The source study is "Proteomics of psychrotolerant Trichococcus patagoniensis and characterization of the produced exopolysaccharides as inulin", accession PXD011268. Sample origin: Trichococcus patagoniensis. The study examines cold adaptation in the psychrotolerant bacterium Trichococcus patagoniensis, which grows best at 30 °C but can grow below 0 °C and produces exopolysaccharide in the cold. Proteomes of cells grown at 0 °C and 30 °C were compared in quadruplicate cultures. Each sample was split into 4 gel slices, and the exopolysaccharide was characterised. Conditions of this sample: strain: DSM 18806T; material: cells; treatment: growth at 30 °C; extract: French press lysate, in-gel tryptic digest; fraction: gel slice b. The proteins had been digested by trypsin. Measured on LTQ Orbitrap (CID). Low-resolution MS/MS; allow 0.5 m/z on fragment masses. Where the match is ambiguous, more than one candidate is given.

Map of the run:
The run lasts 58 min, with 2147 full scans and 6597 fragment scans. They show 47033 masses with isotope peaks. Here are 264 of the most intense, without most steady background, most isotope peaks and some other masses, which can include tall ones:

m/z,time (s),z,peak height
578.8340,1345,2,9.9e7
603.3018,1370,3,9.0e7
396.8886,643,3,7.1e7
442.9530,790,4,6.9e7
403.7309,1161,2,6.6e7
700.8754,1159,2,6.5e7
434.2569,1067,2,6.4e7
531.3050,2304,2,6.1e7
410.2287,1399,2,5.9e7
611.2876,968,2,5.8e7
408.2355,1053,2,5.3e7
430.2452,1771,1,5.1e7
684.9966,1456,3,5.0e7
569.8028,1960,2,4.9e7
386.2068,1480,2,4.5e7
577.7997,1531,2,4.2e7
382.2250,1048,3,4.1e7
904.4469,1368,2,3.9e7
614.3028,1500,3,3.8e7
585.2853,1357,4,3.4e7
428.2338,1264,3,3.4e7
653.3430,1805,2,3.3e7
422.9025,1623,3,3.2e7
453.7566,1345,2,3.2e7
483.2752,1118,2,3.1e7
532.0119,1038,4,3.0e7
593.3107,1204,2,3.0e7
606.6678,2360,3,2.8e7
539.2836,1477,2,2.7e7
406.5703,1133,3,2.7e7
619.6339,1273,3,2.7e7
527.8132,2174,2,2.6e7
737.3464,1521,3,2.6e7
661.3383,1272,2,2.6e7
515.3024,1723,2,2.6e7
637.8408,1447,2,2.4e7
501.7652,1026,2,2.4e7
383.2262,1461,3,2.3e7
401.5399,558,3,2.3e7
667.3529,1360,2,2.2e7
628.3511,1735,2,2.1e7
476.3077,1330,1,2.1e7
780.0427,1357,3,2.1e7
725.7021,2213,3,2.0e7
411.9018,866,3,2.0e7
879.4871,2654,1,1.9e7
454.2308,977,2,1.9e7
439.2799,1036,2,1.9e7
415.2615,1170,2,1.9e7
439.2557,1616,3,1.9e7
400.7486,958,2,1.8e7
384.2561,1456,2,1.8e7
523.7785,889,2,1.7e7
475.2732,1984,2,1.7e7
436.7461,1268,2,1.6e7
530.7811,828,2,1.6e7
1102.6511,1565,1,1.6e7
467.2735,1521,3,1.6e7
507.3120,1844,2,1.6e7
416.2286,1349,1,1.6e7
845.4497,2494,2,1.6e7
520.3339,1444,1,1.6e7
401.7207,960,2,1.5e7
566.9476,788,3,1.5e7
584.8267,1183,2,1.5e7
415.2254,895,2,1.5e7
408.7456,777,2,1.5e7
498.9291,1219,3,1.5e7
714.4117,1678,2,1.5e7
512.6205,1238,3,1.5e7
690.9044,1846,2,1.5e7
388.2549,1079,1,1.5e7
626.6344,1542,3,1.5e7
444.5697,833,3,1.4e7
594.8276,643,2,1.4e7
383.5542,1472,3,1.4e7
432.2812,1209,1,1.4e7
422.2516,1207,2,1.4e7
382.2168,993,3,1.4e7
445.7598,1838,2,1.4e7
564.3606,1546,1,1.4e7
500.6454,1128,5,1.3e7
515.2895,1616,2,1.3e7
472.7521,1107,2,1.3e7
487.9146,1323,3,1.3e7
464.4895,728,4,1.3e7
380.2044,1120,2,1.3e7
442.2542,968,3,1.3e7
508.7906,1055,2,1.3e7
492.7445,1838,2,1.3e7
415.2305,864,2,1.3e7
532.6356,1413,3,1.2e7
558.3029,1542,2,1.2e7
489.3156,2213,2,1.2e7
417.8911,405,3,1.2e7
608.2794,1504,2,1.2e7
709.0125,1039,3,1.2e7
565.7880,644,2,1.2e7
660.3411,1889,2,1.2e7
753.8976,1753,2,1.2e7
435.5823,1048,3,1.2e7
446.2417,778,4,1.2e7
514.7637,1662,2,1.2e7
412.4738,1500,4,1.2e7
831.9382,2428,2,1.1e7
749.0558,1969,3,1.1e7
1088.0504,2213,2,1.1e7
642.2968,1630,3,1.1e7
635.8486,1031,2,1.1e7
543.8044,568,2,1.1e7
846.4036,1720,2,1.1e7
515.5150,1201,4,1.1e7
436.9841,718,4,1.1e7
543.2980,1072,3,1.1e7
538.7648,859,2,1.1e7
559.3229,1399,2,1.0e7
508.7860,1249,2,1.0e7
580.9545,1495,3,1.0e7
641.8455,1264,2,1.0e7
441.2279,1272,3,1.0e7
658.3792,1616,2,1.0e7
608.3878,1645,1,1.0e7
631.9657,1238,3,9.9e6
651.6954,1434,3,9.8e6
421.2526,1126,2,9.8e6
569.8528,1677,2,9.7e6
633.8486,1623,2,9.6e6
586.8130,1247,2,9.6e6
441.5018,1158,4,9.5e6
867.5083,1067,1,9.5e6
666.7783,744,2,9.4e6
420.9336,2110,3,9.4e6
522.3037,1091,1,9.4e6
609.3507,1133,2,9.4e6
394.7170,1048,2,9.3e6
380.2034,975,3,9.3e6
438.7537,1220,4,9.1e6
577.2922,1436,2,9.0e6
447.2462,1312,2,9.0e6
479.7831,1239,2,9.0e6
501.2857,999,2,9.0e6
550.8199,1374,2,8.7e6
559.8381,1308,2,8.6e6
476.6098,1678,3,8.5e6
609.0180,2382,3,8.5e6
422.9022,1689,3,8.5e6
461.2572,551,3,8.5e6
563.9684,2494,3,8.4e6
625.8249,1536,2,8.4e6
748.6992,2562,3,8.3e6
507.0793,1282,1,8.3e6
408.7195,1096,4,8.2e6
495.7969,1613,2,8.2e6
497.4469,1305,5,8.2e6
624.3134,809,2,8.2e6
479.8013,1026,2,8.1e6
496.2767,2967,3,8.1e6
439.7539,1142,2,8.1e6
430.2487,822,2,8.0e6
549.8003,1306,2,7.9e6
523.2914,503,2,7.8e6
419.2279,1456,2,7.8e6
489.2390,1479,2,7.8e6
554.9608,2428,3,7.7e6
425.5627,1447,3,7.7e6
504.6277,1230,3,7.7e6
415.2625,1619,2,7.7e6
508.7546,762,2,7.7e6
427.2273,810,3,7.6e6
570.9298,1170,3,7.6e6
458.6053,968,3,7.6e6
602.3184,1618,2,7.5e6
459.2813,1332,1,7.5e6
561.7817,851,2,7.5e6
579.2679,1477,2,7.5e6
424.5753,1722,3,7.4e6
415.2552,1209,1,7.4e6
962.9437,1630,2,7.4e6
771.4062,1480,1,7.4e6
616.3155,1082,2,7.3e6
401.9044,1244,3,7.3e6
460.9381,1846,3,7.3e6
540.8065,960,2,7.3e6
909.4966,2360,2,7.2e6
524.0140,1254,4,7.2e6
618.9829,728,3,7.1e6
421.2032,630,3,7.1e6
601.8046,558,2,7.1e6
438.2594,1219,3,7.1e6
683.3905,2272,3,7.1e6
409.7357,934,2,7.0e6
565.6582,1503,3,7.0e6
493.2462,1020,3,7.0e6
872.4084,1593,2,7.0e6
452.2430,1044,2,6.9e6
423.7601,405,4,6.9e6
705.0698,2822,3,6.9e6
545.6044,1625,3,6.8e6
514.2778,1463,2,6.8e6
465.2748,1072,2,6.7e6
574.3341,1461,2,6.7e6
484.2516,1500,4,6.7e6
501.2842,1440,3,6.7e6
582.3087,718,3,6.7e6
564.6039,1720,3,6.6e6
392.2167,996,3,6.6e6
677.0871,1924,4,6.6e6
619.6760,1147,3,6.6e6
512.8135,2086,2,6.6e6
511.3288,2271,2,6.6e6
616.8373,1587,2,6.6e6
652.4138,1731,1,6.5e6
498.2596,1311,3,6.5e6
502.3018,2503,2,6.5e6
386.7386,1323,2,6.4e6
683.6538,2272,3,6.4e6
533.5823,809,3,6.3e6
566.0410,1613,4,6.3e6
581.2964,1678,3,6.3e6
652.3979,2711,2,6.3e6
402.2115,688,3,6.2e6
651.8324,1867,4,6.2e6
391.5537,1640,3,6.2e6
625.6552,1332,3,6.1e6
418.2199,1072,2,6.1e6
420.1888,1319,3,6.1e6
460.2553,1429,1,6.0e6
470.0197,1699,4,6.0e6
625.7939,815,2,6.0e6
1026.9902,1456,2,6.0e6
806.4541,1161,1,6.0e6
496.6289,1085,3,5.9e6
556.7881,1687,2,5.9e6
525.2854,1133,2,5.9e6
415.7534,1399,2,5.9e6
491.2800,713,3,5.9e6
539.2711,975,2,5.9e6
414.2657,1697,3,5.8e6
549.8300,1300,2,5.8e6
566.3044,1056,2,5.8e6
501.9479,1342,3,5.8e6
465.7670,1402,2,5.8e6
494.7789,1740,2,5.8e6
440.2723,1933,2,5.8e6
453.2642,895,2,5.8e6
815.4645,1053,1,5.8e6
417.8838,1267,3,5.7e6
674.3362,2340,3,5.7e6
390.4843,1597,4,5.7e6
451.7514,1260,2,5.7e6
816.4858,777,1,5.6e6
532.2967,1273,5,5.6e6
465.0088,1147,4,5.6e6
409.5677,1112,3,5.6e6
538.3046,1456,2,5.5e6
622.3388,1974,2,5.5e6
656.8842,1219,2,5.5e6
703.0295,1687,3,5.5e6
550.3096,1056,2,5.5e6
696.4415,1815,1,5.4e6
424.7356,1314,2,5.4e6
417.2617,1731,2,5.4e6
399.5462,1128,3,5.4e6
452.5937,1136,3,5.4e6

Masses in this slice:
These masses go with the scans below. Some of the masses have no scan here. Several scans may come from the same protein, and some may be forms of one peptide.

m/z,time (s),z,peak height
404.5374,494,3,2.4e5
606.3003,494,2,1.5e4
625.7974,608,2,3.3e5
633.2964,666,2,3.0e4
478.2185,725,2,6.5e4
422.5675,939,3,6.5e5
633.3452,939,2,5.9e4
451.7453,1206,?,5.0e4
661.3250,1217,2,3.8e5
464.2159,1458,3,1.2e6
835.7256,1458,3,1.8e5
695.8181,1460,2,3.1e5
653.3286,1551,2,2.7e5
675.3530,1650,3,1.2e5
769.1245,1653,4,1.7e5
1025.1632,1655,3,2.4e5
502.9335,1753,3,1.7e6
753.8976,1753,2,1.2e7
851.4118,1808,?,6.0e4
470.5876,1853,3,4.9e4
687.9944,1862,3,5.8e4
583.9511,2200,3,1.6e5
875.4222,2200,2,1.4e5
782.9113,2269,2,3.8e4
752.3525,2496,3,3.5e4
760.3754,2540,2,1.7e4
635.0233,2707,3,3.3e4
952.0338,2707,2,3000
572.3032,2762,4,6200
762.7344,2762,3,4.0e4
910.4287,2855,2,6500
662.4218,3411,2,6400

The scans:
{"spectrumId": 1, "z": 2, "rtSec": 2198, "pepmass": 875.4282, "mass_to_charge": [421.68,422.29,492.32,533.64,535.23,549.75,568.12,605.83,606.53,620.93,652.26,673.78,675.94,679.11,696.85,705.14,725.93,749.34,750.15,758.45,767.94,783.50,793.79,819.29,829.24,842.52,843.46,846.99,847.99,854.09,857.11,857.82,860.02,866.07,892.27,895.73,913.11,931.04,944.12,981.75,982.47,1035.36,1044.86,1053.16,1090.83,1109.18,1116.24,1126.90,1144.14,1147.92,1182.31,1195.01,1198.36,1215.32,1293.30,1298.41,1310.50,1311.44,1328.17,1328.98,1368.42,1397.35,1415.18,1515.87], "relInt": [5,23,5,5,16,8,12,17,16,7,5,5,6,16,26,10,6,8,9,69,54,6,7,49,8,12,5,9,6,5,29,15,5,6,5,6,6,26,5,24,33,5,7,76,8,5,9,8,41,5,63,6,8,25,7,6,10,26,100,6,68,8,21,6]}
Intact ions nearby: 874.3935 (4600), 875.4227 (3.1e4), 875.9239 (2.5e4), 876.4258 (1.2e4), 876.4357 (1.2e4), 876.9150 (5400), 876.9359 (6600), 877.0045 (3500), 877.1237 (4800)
Best candidate: YAFGEEAYNVAISSTK (confidence 99%)
Marked peaks:
m/z 535.23: y5
m/z 568.12: b5
m/z 679.11: b6-H2O
m/z 696.85: b6
m/z 705.14: y7
m/z 749.34: y14-H2O(2+)
m/z 750.15: b7-H2O
m/z 758.45: y14(2+)
m/z 767.94: b7
m/z 793.79: y15(2+)
m/z 819.29: y8
m/z 913.11: b8-H2O
m/z 931.04: b8
m/z 982.47: y9
m/z 1035.36: y10-H2O
m/z 1053.16: y10
m/z 1116.24: a10
m/z 1144.14: b10
m/z 1182.31: y11
m/z 1198.36: b11-NH3
m/z 1215.32: b11
m/z 1293.30: y12-H2O
m/z 1310.50: b12-H2O
m/z 1311.44: y12
m/z 1328.17: b12
m/z 1328.98: b12 iso1
m/z 1368.42: y13
m/z 1397.35: b13-H2O
m/z 1415.18: b13

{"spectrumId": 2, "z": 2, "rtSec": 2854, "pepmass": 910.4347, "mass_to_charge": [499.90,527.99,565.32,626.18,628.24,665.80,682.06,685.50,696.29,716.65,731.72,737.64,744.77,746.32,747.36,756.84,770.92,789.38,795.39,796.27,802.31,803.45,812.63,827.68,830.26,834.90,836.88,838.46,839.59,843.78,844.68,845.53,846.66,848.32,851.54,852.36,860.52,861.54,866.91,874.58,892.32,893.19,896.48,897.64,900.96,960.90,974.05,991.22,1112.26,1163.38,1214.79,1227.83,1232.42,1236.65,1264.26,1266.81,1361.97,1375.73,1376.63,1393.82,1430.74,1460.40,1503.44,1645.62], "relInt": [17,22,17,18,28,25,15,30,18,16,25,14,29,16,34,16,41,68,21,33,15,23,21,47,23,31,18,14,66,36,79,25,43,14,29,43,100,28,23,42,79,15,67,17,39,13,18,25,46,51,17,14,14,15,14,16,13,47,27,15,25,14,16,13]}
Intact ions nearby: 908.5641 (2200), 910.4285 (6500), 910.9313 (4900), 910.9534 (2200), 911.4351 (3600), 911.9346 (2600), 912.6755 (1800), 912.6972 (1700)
Best candidate: no confident match

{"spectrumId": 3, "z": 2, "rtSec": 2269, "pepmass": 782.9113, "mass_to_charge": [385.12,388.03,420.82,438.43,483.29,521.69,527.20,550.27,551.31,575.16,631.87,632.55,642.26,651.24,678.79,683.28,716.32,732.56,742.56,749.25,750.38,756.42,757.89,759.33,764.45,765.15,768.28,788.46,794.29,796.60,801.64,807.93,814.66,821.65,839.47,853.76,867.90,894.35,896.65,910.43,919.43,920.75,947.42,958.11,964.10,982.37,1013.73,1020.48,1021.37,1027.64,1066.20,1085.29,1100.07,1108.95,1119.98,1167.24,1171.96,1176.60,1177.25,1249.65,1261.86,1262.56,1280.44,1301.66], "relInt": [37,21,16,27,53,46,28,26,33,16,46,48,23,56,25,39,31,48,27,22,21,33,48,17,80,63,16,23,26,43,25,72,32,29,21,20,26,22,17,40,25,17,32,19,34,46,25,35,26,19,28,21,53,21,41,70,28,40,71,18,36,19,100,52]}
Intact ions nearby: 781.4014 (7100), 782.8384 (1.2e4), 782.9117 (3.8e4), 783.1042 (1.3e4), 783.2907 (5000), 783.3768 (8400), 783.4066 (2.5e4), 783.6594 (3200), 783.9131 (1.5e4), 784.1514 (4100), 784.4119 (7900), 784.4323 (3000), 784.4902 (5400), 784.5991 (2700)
Best candidate: NAVIEQMDIYQLK (confidence 98%)
Marked peaks:
m/z 388.03: y3
m/z 527.20: b5
m/z 551.31: y4
m/z 768.28: b7-H2O
m/z 910.43: y7
m/z 1167.24: y9
m/z 1177.25: b10
m/z 1280.44: y10

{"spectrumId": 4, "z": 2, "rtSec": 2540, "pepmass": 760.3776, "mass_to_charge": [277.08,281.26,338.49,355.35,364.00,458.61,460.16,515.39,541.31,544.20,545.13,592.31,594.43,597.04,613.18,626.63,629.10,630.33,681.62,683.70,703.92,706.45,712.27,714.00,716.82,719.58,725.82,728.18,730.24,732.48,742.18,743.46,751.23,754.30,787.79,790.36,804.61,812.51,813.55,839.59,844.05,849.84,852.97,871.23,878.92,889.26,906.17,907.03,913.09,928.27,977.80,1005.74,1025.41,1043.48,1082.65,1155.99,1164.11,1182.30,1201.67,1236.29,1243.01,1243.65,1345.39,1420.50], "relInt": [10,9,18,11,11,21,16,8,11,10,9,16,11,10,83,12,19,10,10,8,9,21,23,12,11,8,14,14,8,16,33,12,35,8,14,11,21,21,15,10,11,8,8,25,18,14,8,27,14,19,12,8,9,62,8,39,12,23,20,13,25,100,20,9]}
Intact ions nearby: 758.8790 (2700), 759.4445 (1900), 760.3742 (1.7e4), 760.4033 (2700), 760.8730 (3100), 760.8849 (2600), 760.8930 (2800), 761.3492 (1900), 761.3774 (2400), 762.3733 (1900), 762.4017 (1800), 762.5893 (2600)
Best candidate: YLSLDDTVFQYR (confidence 99%)
Marked peaks:
m/z 277.08: b2
m/z 364.00: b3
m/z 592.31: b5
m/z 613.18: y4
m/z 712.27: y5
m/z 751.23: precursor-H2O(2+)
m/z 790.36: b7-H2O
m/z 889.26: b8-H2O
m/z 928.27: y7
m/z 1025.41: y8-H2O
m/z 1043.48: y8
m/z 1182.30: b10
m/z 1243.65: y10
m/z 1345.39: b11

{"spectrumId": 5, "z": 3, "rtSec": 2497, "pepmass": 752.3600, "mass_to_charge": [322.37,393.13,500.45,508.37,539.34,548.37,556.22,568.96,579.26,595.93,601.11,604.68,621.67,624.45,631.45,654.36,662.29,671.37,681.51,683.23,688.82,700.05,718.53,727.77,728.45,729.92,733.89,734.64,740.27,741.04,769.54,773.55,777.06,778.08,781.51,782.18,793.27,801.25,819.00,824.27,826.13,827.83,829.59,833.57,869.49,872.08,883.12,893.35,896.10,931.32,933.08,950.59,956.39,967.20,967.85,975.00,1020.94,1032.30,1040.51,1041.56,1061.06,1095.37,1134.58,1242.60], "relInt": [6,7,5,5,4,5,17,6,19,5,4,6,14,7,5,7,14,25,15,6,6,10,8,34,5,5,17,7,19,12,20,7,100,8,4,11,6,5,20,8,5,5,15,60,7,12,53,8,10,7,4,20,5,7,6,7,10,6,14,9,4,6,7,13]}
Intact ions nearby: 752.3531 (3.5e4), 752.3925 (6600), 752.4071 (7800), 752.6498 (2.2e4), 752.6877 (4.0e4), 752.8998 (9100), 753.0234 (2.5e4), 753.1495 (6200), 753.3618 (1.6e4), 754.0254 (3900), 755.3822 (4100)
Best candidate: GPSMDIVTAC(+57.02)ASATNSIGEAFR (confidence 90%)
Marked peaks:
m/z 393.13: y3
m/z 579.26: y5
m/z 601.11: b6
m/z 681.51: b14(2+)
m/z 700.05: b7
m/z 727.77: y14(2+)
m/z 782.18: b16(2+)
m/z 801.25: b8
m/z 827.83: y16(2+)
m/z 829.59: b17-H2O(2+)
m/z 872.08: b9
m/z 893.35: y8
m/z 967.20: b20(2+)
m/z 1032.30: b10

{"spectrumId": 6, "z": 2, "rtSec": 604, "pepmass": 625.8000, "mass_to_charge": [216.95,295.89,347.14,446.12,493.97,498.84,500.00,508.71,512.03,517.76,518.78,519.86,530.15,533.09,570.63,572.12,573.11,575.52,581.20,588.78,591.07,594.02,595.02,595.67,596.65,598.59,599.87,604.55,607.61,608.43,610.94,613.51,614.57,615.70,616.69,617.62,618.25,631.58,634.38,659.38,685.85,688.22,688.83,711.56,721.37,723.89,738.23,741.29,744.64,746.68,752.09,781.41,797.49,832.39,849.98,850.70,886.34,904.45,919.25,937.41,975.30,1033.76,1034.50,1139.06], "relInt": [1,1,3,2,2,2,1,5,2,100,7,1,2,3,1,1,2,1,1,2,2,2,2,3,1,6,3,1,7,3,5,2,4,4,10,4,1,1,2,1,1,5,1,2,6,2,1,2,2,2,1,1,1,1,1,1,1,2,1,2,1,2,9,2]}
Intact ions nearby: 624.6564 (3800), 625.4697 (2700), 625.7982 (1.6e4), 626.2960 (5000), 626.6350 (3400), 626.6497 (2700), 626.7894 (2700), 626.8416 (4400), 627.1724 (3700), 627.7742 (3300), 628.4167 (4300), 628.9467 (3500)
Best candidate: SEPSESTSVATR (confidence 99%)
Marked peaks:
m/z 347.14: y3
m/z 508.71: y10-H2O(2+)
m/z 517.76: y10(2+)
m/z 533.09: y5
m/z 616.69: precursor-H2O(2+)
m/z 721.37: y7
m/z 904.45: b9
m/z 937.41: y9
m/z 1034.50: y10

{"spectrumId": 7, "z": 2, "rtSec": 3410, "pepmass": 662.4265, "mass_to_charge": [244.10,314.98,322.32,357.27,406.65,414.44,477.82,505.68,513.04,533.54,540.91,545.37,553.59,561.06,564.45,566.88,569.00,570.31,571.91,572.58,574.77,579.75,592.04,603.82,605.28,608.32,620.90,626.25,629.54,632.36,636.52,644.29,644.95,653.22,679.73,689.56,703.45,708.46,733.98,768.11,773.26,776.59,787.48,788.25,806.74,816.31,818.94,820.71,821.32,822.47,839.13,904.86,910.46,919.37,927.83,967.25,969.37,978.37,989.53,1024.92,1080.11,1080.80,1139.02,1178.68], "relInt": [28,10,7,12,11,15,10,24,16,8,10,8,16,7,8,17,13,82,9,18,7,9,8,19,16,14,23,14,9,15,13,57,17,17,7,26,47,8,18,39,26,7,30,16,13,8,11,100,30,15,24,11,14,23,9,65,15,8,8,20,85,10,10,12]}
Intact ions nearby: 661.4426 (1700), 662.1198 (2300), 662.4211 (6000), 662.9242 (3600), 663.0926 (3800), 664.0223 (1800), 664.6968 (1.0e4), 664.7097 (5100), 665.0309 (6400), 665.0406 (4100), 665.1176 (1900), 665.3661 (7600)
Best candidate: ALPLIIFAAGLPK (confidence 99%)
Marked peaks:
m/z 244.10: y2
m/z 570.31: y11(2+)
m/z 653.22: precursor-H2O(2+)
m/z 703.45: y7
m/z 768.11: b7
m/z 816.31: y8
m/z 821.32: b8-H2O
m/z 822.47: b8-H2O iso1
m/z 839.13: b8
m/z 910.46: b9
m/z 967.25: b10

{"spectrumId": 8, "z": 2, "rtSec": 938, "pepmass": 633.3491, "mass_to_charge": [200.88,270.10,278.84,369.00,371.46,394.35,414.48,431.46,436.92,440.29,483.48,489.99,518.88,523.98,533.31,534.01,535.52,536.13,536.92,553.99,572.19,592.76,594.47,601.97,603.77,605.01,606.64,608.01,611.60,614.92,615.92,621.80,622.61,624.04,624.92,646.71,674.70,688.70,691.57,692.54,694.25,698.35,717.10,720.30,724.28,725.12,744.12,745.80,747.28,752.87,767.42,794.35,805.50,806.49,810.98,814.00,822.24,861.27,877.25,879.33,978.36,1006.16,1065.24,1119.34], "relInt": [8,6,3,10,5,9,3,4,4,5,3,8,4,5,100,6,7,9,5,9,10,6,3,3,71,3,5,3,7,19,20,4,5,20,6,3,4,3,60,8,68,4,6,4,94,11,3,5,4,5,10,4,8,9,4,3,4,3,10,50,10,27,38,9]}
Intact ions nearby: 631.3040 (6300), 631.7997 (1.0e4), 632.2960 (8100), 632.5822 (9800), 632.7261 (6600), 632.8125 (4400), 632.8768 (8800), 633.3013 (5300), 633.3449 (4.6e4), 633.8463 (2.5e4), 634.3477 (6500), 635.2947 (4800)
Best candidate: TVSVGQPHAELK (confidence 99%)
Marked peaks:
m/z 200.88: b2
m/z 270.10: b3-H2O
m/z 369.00: b4-H2O
m/z 440.29: y8(2+)
m/z 489.99: y9(2+)
m/z 533.31: y10(2+)
m/z 553.99: b6-H2O
m/z 572.19: b6
m/z 624.04: precursor-H2O(2+)
m/z 694.25: y6
m/z 806.49: b8
m/z 822.24: y7
m/z 861.27: y8-H2O
m/z 877.25: b9
m/z 879.33: y8
m/z 978.36: y9
m/z 1006.16: b10
m/z 1065.24: y10
m/z 1119.34: b11

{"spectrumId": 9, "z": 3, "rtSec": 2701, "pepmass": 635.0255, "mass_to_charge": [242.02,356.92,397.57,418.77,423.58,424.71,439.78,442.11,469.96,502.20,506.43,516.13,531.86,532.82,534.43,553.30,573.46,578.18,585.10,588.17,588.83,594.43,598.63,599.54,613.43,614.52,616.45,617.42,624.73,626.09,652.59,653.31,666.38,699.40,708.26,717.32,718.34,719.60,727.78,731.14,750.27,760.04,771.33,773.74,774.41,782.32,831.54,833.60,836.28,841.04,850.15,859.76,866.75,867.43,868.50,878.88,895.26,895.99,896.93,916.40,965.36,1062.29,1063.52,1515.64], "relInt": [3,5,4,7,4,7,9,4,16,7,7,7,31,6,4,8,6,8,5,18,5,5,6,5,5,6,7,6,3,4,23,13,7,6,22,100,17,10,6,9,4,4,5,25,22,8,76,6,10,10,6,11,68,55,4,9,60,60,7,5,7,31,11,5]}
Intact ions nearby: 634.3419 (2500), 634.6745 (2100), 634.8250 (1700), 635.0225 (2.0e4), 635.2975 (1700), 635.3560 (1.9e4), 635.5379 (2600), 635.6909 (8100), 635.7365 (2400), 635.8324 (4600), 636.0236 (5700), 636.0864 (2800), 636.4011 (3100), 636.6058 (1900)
Best candidate: LGADIEELPEGLLIHGVK (confidence 99%)
Marked peaks:
m/z 242.02: b3
m/z 356.92: b4
m/z 439.78: y4
m/z 469.96: b5
m/z 531.86: y10(2+)
m/z 588.17: y11(2+)
m/z 652.59: y12(2+)
m/z 708.26: y13-H2O(2+)
m/z 717.32: y13(2+)
m/z 773.74: y14(2+)
m/z 831.54: y15(2+)
m/z 836.28: y8
m/z 841.04: b8
m/z 866.75: y16(2+)
m/z 878.88: b17(2+)
m/z 895.26: y17(2+)
m/z 965.36: y9
m/z 1062.29: y10

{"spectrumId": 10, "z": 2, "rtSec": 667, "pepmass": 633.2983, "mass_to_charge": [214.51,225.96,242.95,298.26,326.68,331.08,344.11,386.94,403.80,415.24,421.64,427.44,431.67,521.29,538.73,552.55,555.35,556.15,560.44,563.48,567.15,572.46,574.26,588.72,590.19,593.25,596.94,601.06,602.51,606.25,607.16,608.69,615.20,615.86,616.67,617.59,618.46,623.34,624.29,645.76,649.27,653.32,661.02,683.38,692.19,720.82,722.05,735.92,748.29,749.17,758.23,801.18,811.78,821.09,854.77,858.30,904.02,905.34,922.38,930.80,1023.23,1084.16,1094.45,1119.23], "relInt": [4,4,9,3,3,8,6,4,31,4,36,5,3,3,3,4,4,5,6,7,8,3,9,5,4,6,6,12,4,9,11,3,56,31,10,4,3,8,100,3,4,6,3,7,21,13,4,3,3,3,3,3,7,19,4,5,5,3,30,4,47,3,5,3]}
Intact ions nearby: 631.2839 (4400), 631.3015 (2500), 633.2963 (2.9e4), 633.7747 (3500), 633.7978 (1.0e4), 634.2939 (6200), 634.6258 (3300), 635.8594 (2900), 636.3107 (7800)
Best candidate: NGATTEESDTIK (confidence 99%)
Marked peaks:
m/z 225.96: b3-NH3
m/z 242.95: b3
m/z 556.15: b6-H2O
m/z 574.26: b6
m/z 624.29: precursor-H2O(2+)
m/z 692.19: y6
m/z 821.09: y7
m/z 922.38: y8
m/z 1023.23: y9
m/z 1094.45: y10

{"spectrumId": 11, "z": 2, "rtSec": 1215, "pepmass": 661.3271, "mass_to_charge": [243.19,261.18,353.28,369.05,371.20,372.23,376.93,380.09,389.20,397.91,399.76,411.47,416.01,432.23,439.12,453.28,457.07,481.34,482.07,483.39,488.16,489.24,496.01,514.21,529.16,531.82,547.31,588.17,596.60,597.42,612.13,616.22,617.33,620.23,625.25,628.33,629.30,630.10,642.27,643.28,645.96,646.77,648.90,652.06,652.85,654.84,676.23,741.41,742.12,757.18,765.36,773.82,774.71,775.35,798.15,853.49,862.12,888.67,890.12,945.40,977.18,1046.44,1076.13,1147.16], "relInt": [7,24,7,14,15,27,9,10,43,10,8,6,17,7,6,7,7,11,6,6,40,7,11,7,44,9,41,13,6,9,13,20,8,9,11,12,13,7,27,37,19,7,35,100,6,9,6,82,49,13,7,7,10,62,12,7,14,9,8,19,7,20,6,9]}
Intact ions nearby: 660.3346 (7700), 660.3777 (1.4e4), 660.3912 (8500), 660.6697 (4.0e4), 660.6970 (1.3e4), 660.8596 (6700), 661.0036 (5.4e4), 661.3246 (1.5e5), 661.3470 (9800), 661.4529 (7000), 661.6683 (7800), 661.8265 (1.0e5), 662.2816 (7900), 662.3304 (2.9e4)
Best candidate: AGM(+15.99)TGIEVDSVAR (confidence 99%)
Marked peaks:
m/z 376.93: b4
m/z 416.01: b5-H2O
m/z 432.23: y4
m/z 529.16: b6-H2O or y5-H2O
m/z 547.31: y5 or b6
m/z 597.42: y11(2+)
m/z 628.33: y6-H2O
m/z 629.30: y6-NH3
m/z 652.06: precursor-H2O(2+)
m/z 676.23: b7
m/z 757.18: b8-H2O or y7-H2O
m/z 775.35: y7
m/z 888.67: y8
m/z 945.40: y9
m/z 1046.44: y10

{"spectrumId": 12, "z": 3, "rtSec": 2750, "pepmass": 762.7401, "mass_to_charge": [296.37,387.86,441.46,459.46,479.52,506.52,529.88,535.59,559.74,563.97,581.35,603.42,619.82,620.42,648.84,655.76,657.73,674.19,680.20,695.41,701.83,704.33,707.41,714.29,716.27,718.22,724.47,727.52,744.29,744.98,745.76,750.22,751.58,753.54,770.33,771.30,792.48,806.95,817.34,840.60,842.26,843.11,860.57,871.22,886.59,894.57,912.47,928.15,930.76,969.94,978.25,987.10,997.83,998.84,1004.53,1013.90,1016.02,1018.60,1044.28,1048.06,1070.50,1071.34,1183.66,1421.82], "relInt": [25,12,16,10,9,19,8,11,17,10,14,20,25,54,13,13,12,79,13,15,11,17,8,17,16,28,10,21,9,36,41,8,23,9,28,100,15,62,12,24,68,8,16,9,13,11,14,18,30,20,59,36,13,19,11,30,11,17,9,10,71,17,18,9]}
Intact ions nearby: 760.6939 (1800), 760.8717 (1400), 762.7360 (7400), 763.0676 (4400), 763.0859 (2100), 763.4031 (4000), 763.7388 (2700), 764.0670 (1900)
Best candidate: RVPPMFVPMAIGNMAAGNTAIK (confidence 99%)
Marked peaks:
m/z 563.97: b10(2+)
m/z 581.35: b5
m/z 603.42: y6
m/z 620.42: b11(2+)
m/z 648.84: b12(2+)
m/z 674.19: y7
m/z 771.30: b14(2+)
m/z 806.95: b15(2+)
m/z 842.26: b16(2+)
m/z 871.22: b17(2+)
m/z 928.15: b18(2+)
m/z 978.25: b19(2+)
m/z 1013.90: b20(2+)
m/z 1016.02: y20(2+)
m/z 1070.50: b21(2+)

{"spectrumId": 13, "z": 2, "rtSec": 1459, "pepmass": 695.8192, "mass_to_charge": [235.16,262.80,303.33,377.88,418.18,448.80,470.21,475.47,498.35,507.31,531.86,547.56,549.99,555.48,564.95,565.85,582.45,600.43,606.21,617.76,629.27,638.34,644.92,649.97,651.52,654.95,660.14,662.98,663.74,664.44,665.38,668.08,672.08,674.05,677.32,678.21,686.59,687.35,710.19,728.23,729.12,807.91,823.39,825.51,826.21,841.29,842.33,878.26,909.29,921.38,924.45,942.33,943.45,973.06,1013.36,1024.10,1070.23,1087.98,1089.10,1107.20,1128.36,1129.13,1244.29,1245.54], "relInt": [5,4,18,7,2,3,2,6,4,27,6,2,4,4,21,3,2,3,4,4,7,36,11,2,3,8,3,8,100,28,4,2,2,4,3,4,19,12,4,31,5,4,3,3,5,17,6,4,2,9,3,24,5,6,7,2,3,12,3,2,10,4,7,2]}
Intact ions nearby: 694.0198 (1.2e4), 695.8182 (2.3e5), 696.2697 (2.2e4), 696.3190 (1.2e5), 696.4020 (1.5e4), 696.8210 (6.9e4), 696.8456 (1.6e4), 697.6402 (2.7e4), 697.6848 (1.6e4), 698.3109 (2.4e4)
Best candidate: DFDATLYM(+15.99)DRK (confidence 99%)
Marked peaks:
m/z 262.80: b2
m/z 303.33: y2
m/z 377.88: b3
m/z 418.18: y3
m/z 507.31: y8(2+)
m/z 549.99: b5
m/z 564.95: y4 or y9(2+)
m/z 638.34: y10(2+)
m/z 662.98: b6
m/z 686.59: precursor-H2O(2+)
m/z 710.19: y5-H2O
m/z 728.23: y5
m/z 729.12: y5 iso1
m/z 823.39: y6-H2O
m/z 826.21: b7
m/z 841.29: y6
m/z 842.33: y6 iso1
m/z 942.33: y7
m/z 943.45: y7 iso1
m/z 1013.36: y8
m/z 1070.23: b9-H2O
m/z 1087.98: b9
m/z 1089.10: b9 iso1
m/z 1128.36: y9
m/z 1244.29: b10

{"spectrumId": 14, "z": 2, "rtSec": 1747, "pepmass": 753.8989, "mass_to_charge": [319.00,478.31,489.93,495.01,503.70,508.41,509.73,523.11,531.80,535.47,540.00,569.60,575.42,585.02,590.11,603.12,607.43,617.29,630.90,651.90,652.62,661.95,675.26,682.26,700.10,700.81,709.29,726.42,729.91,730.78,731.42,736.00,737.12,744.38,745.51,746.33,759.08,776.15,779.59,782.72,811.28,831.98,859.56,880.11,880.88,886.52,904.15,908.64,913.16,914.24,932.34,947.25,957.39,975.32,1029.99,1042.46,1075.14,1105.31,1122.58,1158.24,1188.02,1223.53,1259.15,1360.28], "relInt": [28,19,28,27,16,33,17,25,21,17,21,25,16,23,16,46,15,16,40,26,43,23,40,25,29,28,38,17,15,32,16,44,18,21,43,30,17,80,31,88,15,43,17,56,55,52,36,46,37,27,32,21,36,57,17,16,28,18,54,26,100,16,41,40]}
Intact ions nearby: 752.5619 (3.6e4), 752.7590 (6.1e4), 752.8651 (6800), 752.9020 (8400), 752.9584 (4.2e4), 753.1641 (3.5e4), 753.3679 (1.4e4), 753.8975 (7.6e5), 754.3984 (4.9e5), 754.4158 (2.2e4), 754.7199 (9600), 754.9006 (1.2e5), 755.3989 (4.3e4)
Best candidate: ALAEFAQTDLQATK (confidence 99%)
Marked peaks:
m/z 319.00: y3
m/z 531.80: b5
m/z 585.02: b6-H2O
m/z 603.12: b6
m/z 675.26: y6
m/z 759.08: y7-NH3
m/z 776.15: y7
m/z 904.15: y8
m/z 947.25: b9
m/z 975.32: y9
m/z 1105.31: y10-NH3
m/z 1122.58: y10
m/z 1360.28: b13

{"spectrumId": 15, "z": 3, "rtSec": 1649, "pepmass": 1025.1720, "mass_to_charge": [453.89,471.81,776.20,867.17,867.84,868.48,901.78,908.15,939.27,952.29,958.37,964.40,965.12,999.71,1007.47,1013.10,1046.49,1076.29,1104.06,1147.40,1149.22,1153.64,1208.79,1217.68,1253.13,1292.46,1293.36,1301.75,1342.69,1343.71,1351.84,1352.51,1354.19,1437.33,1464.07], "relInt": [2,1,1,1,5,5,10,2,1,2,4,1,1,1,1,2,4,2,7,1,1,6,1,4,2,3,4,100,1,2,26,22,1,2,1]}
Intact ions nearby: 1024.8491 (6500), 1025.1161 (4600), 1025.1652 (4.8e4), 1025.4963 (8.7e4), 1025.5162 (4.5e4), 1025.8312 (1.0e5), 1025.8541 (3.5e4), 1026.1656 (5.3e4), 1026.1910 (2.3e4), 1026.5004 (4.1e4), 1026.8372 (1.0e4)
Best candidate: EAGITPAQVDYINAHGTSTAANDSGETAAIK (confidence 90%)
Marked peaks:
m/z 901.78: y27(3+)
m/z 958.37: y29(3+)
m/z 1046.49: y21(2+)
m/z 1076.29: y11
m/z 1104.06: y22(2+)
m/z 1153.64: y23(2+)
m/z 1217.68: y24(2+)
m/z 1253.13: y25(2+)
m/z 1292.46: y26-H2O(2+)
m/z 1301.75: y26(2+)
m/z 1351.84: y27(2+)
m/z 1437.33: y29(2+)

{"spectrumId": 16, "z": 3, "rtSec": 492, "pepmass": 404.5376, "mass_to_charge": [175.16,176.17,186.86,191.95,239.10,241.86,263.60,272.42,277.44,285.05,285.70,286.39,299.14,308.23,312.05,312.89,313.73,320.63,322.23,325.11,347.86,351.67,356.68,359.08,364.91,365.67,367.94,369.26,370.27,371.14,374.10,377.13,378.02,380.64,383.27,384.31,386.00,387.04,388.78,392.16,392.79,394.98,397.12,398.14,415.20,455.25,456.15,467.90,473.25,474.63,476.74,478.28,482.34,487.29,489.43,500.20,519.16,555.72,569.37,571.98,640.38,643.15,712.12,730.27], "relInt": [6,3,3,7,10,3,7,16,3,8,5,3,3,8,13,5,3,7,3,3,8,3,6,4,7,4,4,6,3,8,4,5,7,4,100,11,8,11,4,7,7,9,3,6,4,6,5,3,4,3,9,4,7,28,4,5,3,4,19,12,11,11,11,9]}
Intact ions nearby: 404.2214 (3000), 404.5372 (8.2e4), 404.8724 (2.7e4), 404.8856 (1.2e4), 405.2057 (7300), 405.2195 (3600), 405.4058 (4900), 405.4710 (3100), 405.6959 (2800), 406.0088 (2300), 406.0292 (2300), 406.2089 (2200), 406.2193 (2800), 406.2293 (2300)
Best candidate: THM(+15.99)SVASVAHR (confidence 99%)
Marked peaks:
m/z 175.16: y1
m/z 239.10: b2
m/z 312.05: y2
m/z 371.14: y10(3+)
m/z 383.27: y3
m/z 384.31: y3 iso1
m/z 473.25: b4
m/z 482.34: y4
m/z 487.29: y9(2+)
m/z 569.37: y5
m/z 640.38: y6
m/z 643.15: b6
m/z 730.27: b7

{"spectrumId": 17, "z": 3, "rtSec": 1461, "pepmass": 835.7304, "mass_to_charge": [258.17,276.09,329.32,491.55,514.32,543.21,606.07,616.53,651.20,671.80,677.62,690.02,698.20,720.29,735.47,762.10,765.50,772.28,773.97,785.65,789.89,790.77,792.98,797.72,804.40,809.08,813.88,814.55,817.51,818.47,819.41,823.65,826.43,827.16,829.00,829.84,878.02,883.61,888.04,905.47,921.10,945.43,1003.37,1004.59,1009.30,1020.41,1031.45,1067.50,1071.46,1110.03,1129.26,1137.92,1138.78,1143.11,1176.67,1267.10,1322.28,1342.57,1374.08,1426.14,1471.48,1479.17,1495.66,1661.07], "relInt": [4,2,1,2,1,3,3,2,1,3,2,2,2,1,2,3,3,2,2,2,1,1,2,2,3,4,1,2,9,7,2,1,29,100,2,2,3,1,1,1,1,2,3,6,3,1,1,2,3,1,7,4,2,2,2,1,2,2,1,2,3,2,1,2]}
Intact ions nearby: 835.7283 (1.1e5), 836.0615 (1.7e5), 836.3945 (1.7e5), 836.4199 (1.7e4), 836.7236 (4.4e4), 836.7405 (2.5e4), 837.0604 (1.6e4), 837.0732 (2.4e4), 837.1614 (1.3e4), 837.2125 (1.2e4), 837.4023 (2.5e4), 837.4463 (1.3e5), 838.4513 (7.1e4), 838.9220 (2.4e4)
Best candidate: EIEYISYDNKSEPSESTSVATR (confidence 90%)
Marked peaks:
m/z 258.17: y2-H2O
m/z 671.80: b11(2+)
m/z 804.40: y15(2+)
m/z 829.84: precursor-H2O(3+)
m/z 1067.50: y19(2+)
m/z 1342.57: b11
m/z 1471.48: b12

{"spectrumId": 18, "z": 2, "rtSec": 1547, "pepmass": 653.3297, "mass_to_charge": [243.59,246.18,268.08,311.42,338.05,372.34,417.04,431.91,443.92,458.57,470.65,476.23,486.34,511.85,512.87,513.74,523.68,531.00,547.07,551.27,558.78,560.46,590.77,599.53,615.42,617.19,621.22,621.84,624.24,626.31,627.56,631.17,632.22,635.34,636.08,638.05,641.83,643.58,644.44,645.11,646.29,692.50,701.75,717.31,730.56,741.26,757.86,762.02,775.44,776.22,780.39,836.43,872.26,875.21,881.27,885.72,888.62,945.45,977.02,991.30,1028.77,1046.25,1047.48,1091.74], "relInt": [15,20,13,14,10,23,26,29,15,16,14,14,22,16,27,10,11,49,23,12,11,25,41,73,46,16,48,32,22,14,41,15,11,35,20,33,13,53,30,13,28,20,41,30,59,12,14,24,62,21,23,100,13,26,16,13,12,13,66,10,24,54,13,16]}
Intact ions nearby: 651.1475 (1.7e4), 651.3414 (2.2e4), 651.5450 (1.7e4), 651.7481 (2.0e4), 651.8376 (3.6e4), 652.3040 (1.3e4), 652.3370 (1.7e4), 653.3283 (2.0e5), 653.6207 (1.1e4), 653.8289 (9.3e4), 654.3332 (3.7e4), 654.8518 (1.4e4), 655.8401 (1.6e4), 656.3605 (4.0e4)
Compared with scan 11, the neutral mass is about 15.99 Da lighter. Recurring here: scan 11's y4, y7, y9 and y10.
Best candidate: AGMTGIEVDSVAR (confidence 99%)
Marked peaks:
m/z 246.18: y2
m/z 431.91: y4
m/z 523.68: y10(2+)
m/z 531.00: b6
m/z 547.07: y5
m/z 646.29: y6
m/z 741.26: b8-H2O
m/z 775.44: y7
m/z 945.45: y9
m/z 1046.25: y10

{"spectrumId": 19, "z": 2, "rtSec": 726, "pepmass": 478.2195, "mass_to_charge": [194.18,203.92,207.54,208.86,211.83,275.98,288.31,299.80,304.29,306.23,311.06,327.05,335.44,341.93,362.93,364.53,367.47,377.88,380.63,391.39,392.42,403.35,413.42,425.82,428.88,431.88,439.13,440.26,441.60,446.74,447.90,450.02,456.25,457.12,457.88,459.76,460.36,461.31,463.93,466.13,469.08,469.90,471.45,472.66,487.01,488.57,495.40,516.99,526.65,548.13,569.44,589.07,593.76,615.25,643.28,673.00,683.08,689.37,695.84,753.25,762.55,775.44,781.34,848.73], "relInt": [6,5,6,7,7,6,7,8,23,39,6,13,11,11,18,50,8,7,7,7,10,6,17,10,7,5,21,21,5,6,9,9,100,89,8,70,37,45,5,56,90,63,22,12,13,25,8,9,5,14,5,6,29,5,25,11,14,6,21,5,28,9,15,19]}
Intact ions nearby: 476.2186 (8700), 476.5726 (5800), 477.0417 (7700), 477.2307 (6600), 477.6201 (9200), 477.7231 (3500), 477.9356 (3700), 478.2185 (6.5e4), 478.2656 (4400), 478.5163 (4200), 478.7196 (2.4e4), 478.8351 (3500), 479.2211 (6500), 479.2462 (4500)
Best candidate: no confident match

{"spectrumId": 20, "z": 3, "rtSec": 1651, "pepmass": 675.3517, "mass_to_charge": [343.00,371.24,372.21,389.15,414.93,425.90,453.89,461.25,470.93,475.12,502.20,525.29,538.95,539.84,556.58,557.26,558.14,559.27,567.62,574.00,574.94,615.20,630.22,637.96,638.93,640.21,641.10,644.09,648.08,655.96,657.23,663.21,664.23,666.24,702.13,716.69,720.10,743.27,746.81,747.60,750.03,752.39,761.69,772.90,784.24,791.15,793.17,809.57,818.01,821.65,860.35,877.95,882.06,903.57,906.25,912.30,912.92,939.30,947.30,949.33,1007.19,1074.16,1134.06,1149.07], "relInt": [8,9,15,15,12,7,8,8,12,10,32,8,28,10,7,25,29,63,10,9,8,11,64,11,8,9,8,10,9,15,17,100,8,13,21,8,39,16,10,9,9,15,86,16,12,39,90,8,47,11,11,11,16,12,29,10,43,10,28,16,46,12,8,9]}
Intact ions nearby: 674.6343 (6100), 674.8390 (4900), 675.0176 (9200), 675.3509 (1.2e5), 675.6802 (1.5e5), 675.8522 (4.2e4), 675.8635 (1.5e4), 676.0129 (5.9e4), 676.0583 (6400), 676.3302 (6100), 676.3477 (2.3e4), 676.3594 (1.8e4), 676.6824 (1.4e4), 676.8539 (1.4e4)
Best candidate: YTQQAASQAQGFQIIQNK (confidence 99%)
Marked peaks:
m/z 389.15: y3
m/z 475.12: b9(2+)
m/z 502.20: y4
m/z 567.62: b11(2+)
m/z 574.00: y10(2+)
m/z 615.20: y5
m/z 637.96: y11(2+)
m/z 663.21: b6
m/z 664.23: b6 iso1
m/z 716.69: y13(2+)
m/z 743.27: y6
m/z 752.39: y14(2+)
m/z 761.69: b14(2+)
m/z 939.30: b17(2+)
m/z 947.30: y8
m/z 949.33: b9

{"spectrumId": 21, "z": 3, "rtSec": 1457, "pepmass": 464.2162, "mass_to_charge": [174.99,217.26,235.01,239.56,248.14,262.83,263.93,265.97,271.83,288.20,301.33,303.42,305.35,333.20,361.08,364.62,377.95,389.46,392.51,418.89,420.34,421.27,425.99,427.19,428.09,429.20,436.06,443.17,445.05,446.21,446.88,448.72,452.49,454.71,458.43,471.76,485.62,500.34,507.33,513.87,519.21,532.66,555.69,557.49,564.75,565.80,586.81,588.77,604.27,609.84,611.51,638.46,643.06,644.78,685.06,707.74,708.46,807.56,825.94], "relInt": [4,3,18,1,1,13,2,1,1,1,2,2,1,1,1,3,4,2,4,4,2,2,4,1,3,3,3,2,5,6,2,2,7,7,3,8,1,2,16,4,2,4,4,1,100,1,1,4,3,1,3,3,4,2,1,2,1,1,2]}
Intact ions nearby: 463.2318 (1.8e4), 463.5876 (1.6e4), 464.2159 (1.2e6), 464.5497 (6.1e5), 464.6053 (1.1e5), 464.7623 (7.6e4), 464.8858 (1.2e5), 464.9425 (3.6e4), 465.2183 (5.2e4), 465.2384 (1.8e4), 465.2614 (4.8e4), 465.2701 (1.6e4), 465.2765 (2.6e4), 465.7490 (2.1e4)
The same neutral mass as scan 13, at another charge and at about the same time. Recurring here: that scan's b2, y8(2+) and y10(2+).
Best candidate: DFDATLYM(+15.99)DRK (confidence 99%)
Marked peaks:
m/z 235.01: a2
m/z 262.83: b2
m/z 364.62: y5(2+)
m/z 471.76: y7(2+)
m/z 507.33: y8(2+)
m/z 564.75: y9(2+)
m/z 638.46: y10(2+)

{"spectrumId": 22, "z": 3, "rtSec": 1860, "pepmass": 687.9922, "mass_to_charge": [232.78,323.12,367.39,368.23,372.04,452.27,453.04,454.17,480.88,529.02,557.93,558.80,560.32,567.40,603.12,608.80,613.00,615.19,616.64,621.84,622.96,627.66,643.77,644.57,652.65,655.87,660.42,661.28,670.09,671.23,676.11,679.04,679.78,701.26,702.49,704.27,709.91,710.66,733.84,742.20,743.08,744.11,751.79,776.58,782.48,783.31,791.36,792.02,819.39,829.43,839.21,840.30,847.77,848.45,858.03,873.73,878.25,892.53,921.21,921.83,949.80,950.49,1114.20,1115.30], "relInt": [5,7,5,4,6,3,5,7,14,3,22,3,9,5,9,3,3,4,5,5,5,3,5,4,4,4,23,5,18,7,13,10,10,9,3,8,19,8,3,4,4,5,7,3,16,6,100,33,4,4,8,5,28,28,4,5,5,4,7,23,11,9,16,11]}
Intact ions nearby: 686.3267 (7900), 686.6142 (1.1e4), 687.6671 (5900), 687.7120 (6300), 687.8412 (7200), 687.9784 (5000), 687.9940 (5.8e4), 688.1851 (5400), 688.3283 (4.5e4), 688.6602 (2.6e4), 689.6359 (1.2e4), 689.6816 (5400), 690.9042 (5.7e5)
Best candidate: YGFIYVDRNDDGSGTLNR (confidence 99%)
Marked peaks:
m/z 560.32: y5
m/z 603.12: y11(2+)
m/z 660.42: y12(2+)
m/z 679.78: b11(2+)
m/z 701.26: y13-NH3(2+) or y13-H2O(2+)
m/z 704.27: y7
m/z 709.91: y13(2+)
m/z 751.79: b13(2+)
m/z 782.48: y14-H2O(2+)
m/z 791.36: y14(2+)
m/z 819.39: y8
m/z 847.77: y15(2+)
m/z 921.83: y16(2+)
m/z 949.80: y17(2+)

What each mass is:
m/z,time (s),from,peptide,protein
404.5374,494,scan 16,THM(+15.99)SVASVAHR,Putative transcriptional regulator (A0A2T5I7Z6)
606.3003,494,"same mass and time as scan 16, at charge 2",THM(+15.99)SVASVAHR,Putative transcriptional regulator (A0A2T5I7Z6)
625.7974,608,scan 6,SEPSESTSVATR,Amino acid/amide ABC transporter substrate-binding protein (HAAT family) (A0A2T5IMD8)
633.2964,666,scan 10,NGATTEESDTIK,Amino acid/amide ABC transporter substrate-binding protein (HAAT family) (A0A2T5IMD8)
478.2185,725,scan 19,unknown,-
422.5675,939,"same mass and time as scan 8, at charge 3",TVSVGQPHAELK,Xaa-Pro aminopeptidase (A0A2T5IKI3)
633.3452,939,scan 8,TVSVGQPHAELK,Xaa-Pro aminopeptidase (A0A2T5IKI3)
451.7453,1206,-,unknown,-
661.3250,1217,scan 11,AGM(+15.99)TGIEVDSVAR,Xaa-Pro aminopeptidase (A0A2T5IKI3)
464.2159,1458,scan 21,DFDATLYM(+15.99)DRK,3-oxoacyl-[acyl-carrier-protein] synthase 2 (A0A2T5IKG9)
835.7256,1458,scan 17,EIEYISYDNKSEPSESTSVATR,Amino acid/amide ABC transporter substrate-binding protein (HAAT family) (A0A2T5IMD8)
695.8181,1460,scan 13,DFDATLYM(+15.99)DRK,3-oxoacyl-[acyl-carrier-protein] synthase 2 (A0A2T5IKG9)
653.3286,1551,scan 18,AGMTGIEVDSVAR,Xaa-Pro aminopeptidase (A0A2T5IKI3)
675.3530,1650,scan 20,YTQQAASQAQGFQIIQNK,Xaa-Pro aminopeptidase (A0A2T5IKI3)
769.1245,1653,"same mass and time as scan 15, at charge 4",EAGITPAQVDYINAHGTSTAANDSGETAAIK,3-oxoacyl-[acyl-carrier-protein] synthase 2 (A0A2T5IKG9)
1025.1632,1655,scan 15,EAGITPAQVDYINAHGTSTAANDSGETAAIK,3-oxoacyl-[acyl-carrier-protein] synthase 2 (A0A2T5IKG9)
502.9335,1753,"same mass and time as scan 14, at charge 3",ALAEFAQTDLQATK,Amino acid/amide ABC transporter substrate-binding protein (HAAT family) (A0A2T5IMD8)
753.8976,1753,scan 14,ALAEFAQTDLQATK,Amino acid/amide ABC transporter substrate-binding protein (HAAT family) (A0A2T5IMD8)
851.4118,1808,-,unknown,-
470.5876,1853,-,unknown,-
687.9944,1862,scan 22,YGFIYVDRNDDGSGTLNR,6-phospho-beta-glucosidase (A0A2T5ICM5)
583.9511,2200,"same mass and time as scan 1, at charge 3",YAFGEEAYNVAISSTK,3-oxoacyl-[acyl-carrier-protein] synthase 2 (A0A2T5IKG9)
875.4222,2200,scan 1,YAFGEEAYNVAISSTK,3-oxoacyl-[acyl-carrier-protein] synthase 2 (A0A2T5IKG9)
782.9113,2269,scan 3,NAVIEQMDIYQLK,Putative transcriptional regulator (A0A2T5I7Z6)
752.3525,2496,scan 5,GPSMDIVTAC(+57.02)ASATNSIGEAFR,3-oxoacyl-[acyl-carrier-protein] synthase 2 (A0A2T5IKG9)
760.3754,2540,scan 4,YLSLDDTVFQYR,Putative transcriptional regulator (A0A2T5I7Z6)
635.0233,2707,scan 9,LGADIEELPEGLLIHGVK,aroA
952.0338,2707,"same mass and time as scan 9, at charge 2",LGADIEELPEGLLIHGVK,aroA
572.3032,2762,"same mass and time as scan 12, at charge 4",RVPPMFVPMAIGNMAAGNTAIK,3-oxoacyl-[acyl-carrier-protein] synthase 2 (A0A2T5IKG9)
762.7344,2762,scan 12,RVPPMFVPMAIGNMAAGNTAIK,3-oxoacyl-[acyl-carrier-protein] synthase 2 (A0A2T5IKG9)
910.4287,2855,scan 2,unknown,-
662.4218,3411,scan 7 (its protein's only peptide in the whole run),ALPLIIFAAGLPK,Cdc6-like AAA superfamily ATPase (A0A2T5IQ28) (rests on one peptide)

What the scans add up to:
- Scans 1, 5, 12, 13, 15 and 21: 5 peptides of 3-oxoacyl-[acyl-carrier-protein] synthase 2 (C8U37_10974, A0A2T5IKG9). These scans cover residues 54-64, 127-148, 153-174 and 287-333 of its 411 residues.
- Scans 3, 4 and 16: 3 peptides of Putative transcriptional regulator (C8U37_1332, A0A2T5I7Z6). These scans cover residues 203-214, 265-275 and 380-392 of its 440 residues.
- Scans 6, 10, 14 and 17: 4 peptides of Amino acid/amide ABC transporter substrate-binding protein (HAAT family) (C8U37_106109, A0A2T5IMD8). These scans cover residues 20-31, 70-91 and 158-171 of its 382 residues.
- Scans 8, 11, 18 and 20: 3 peptides of Xaa-Pro aminopeptidase (C8U37_10998, A0A2T5IKI3). These scans cover residues 55-72, 227-238 and 257-269 of its 353 residues.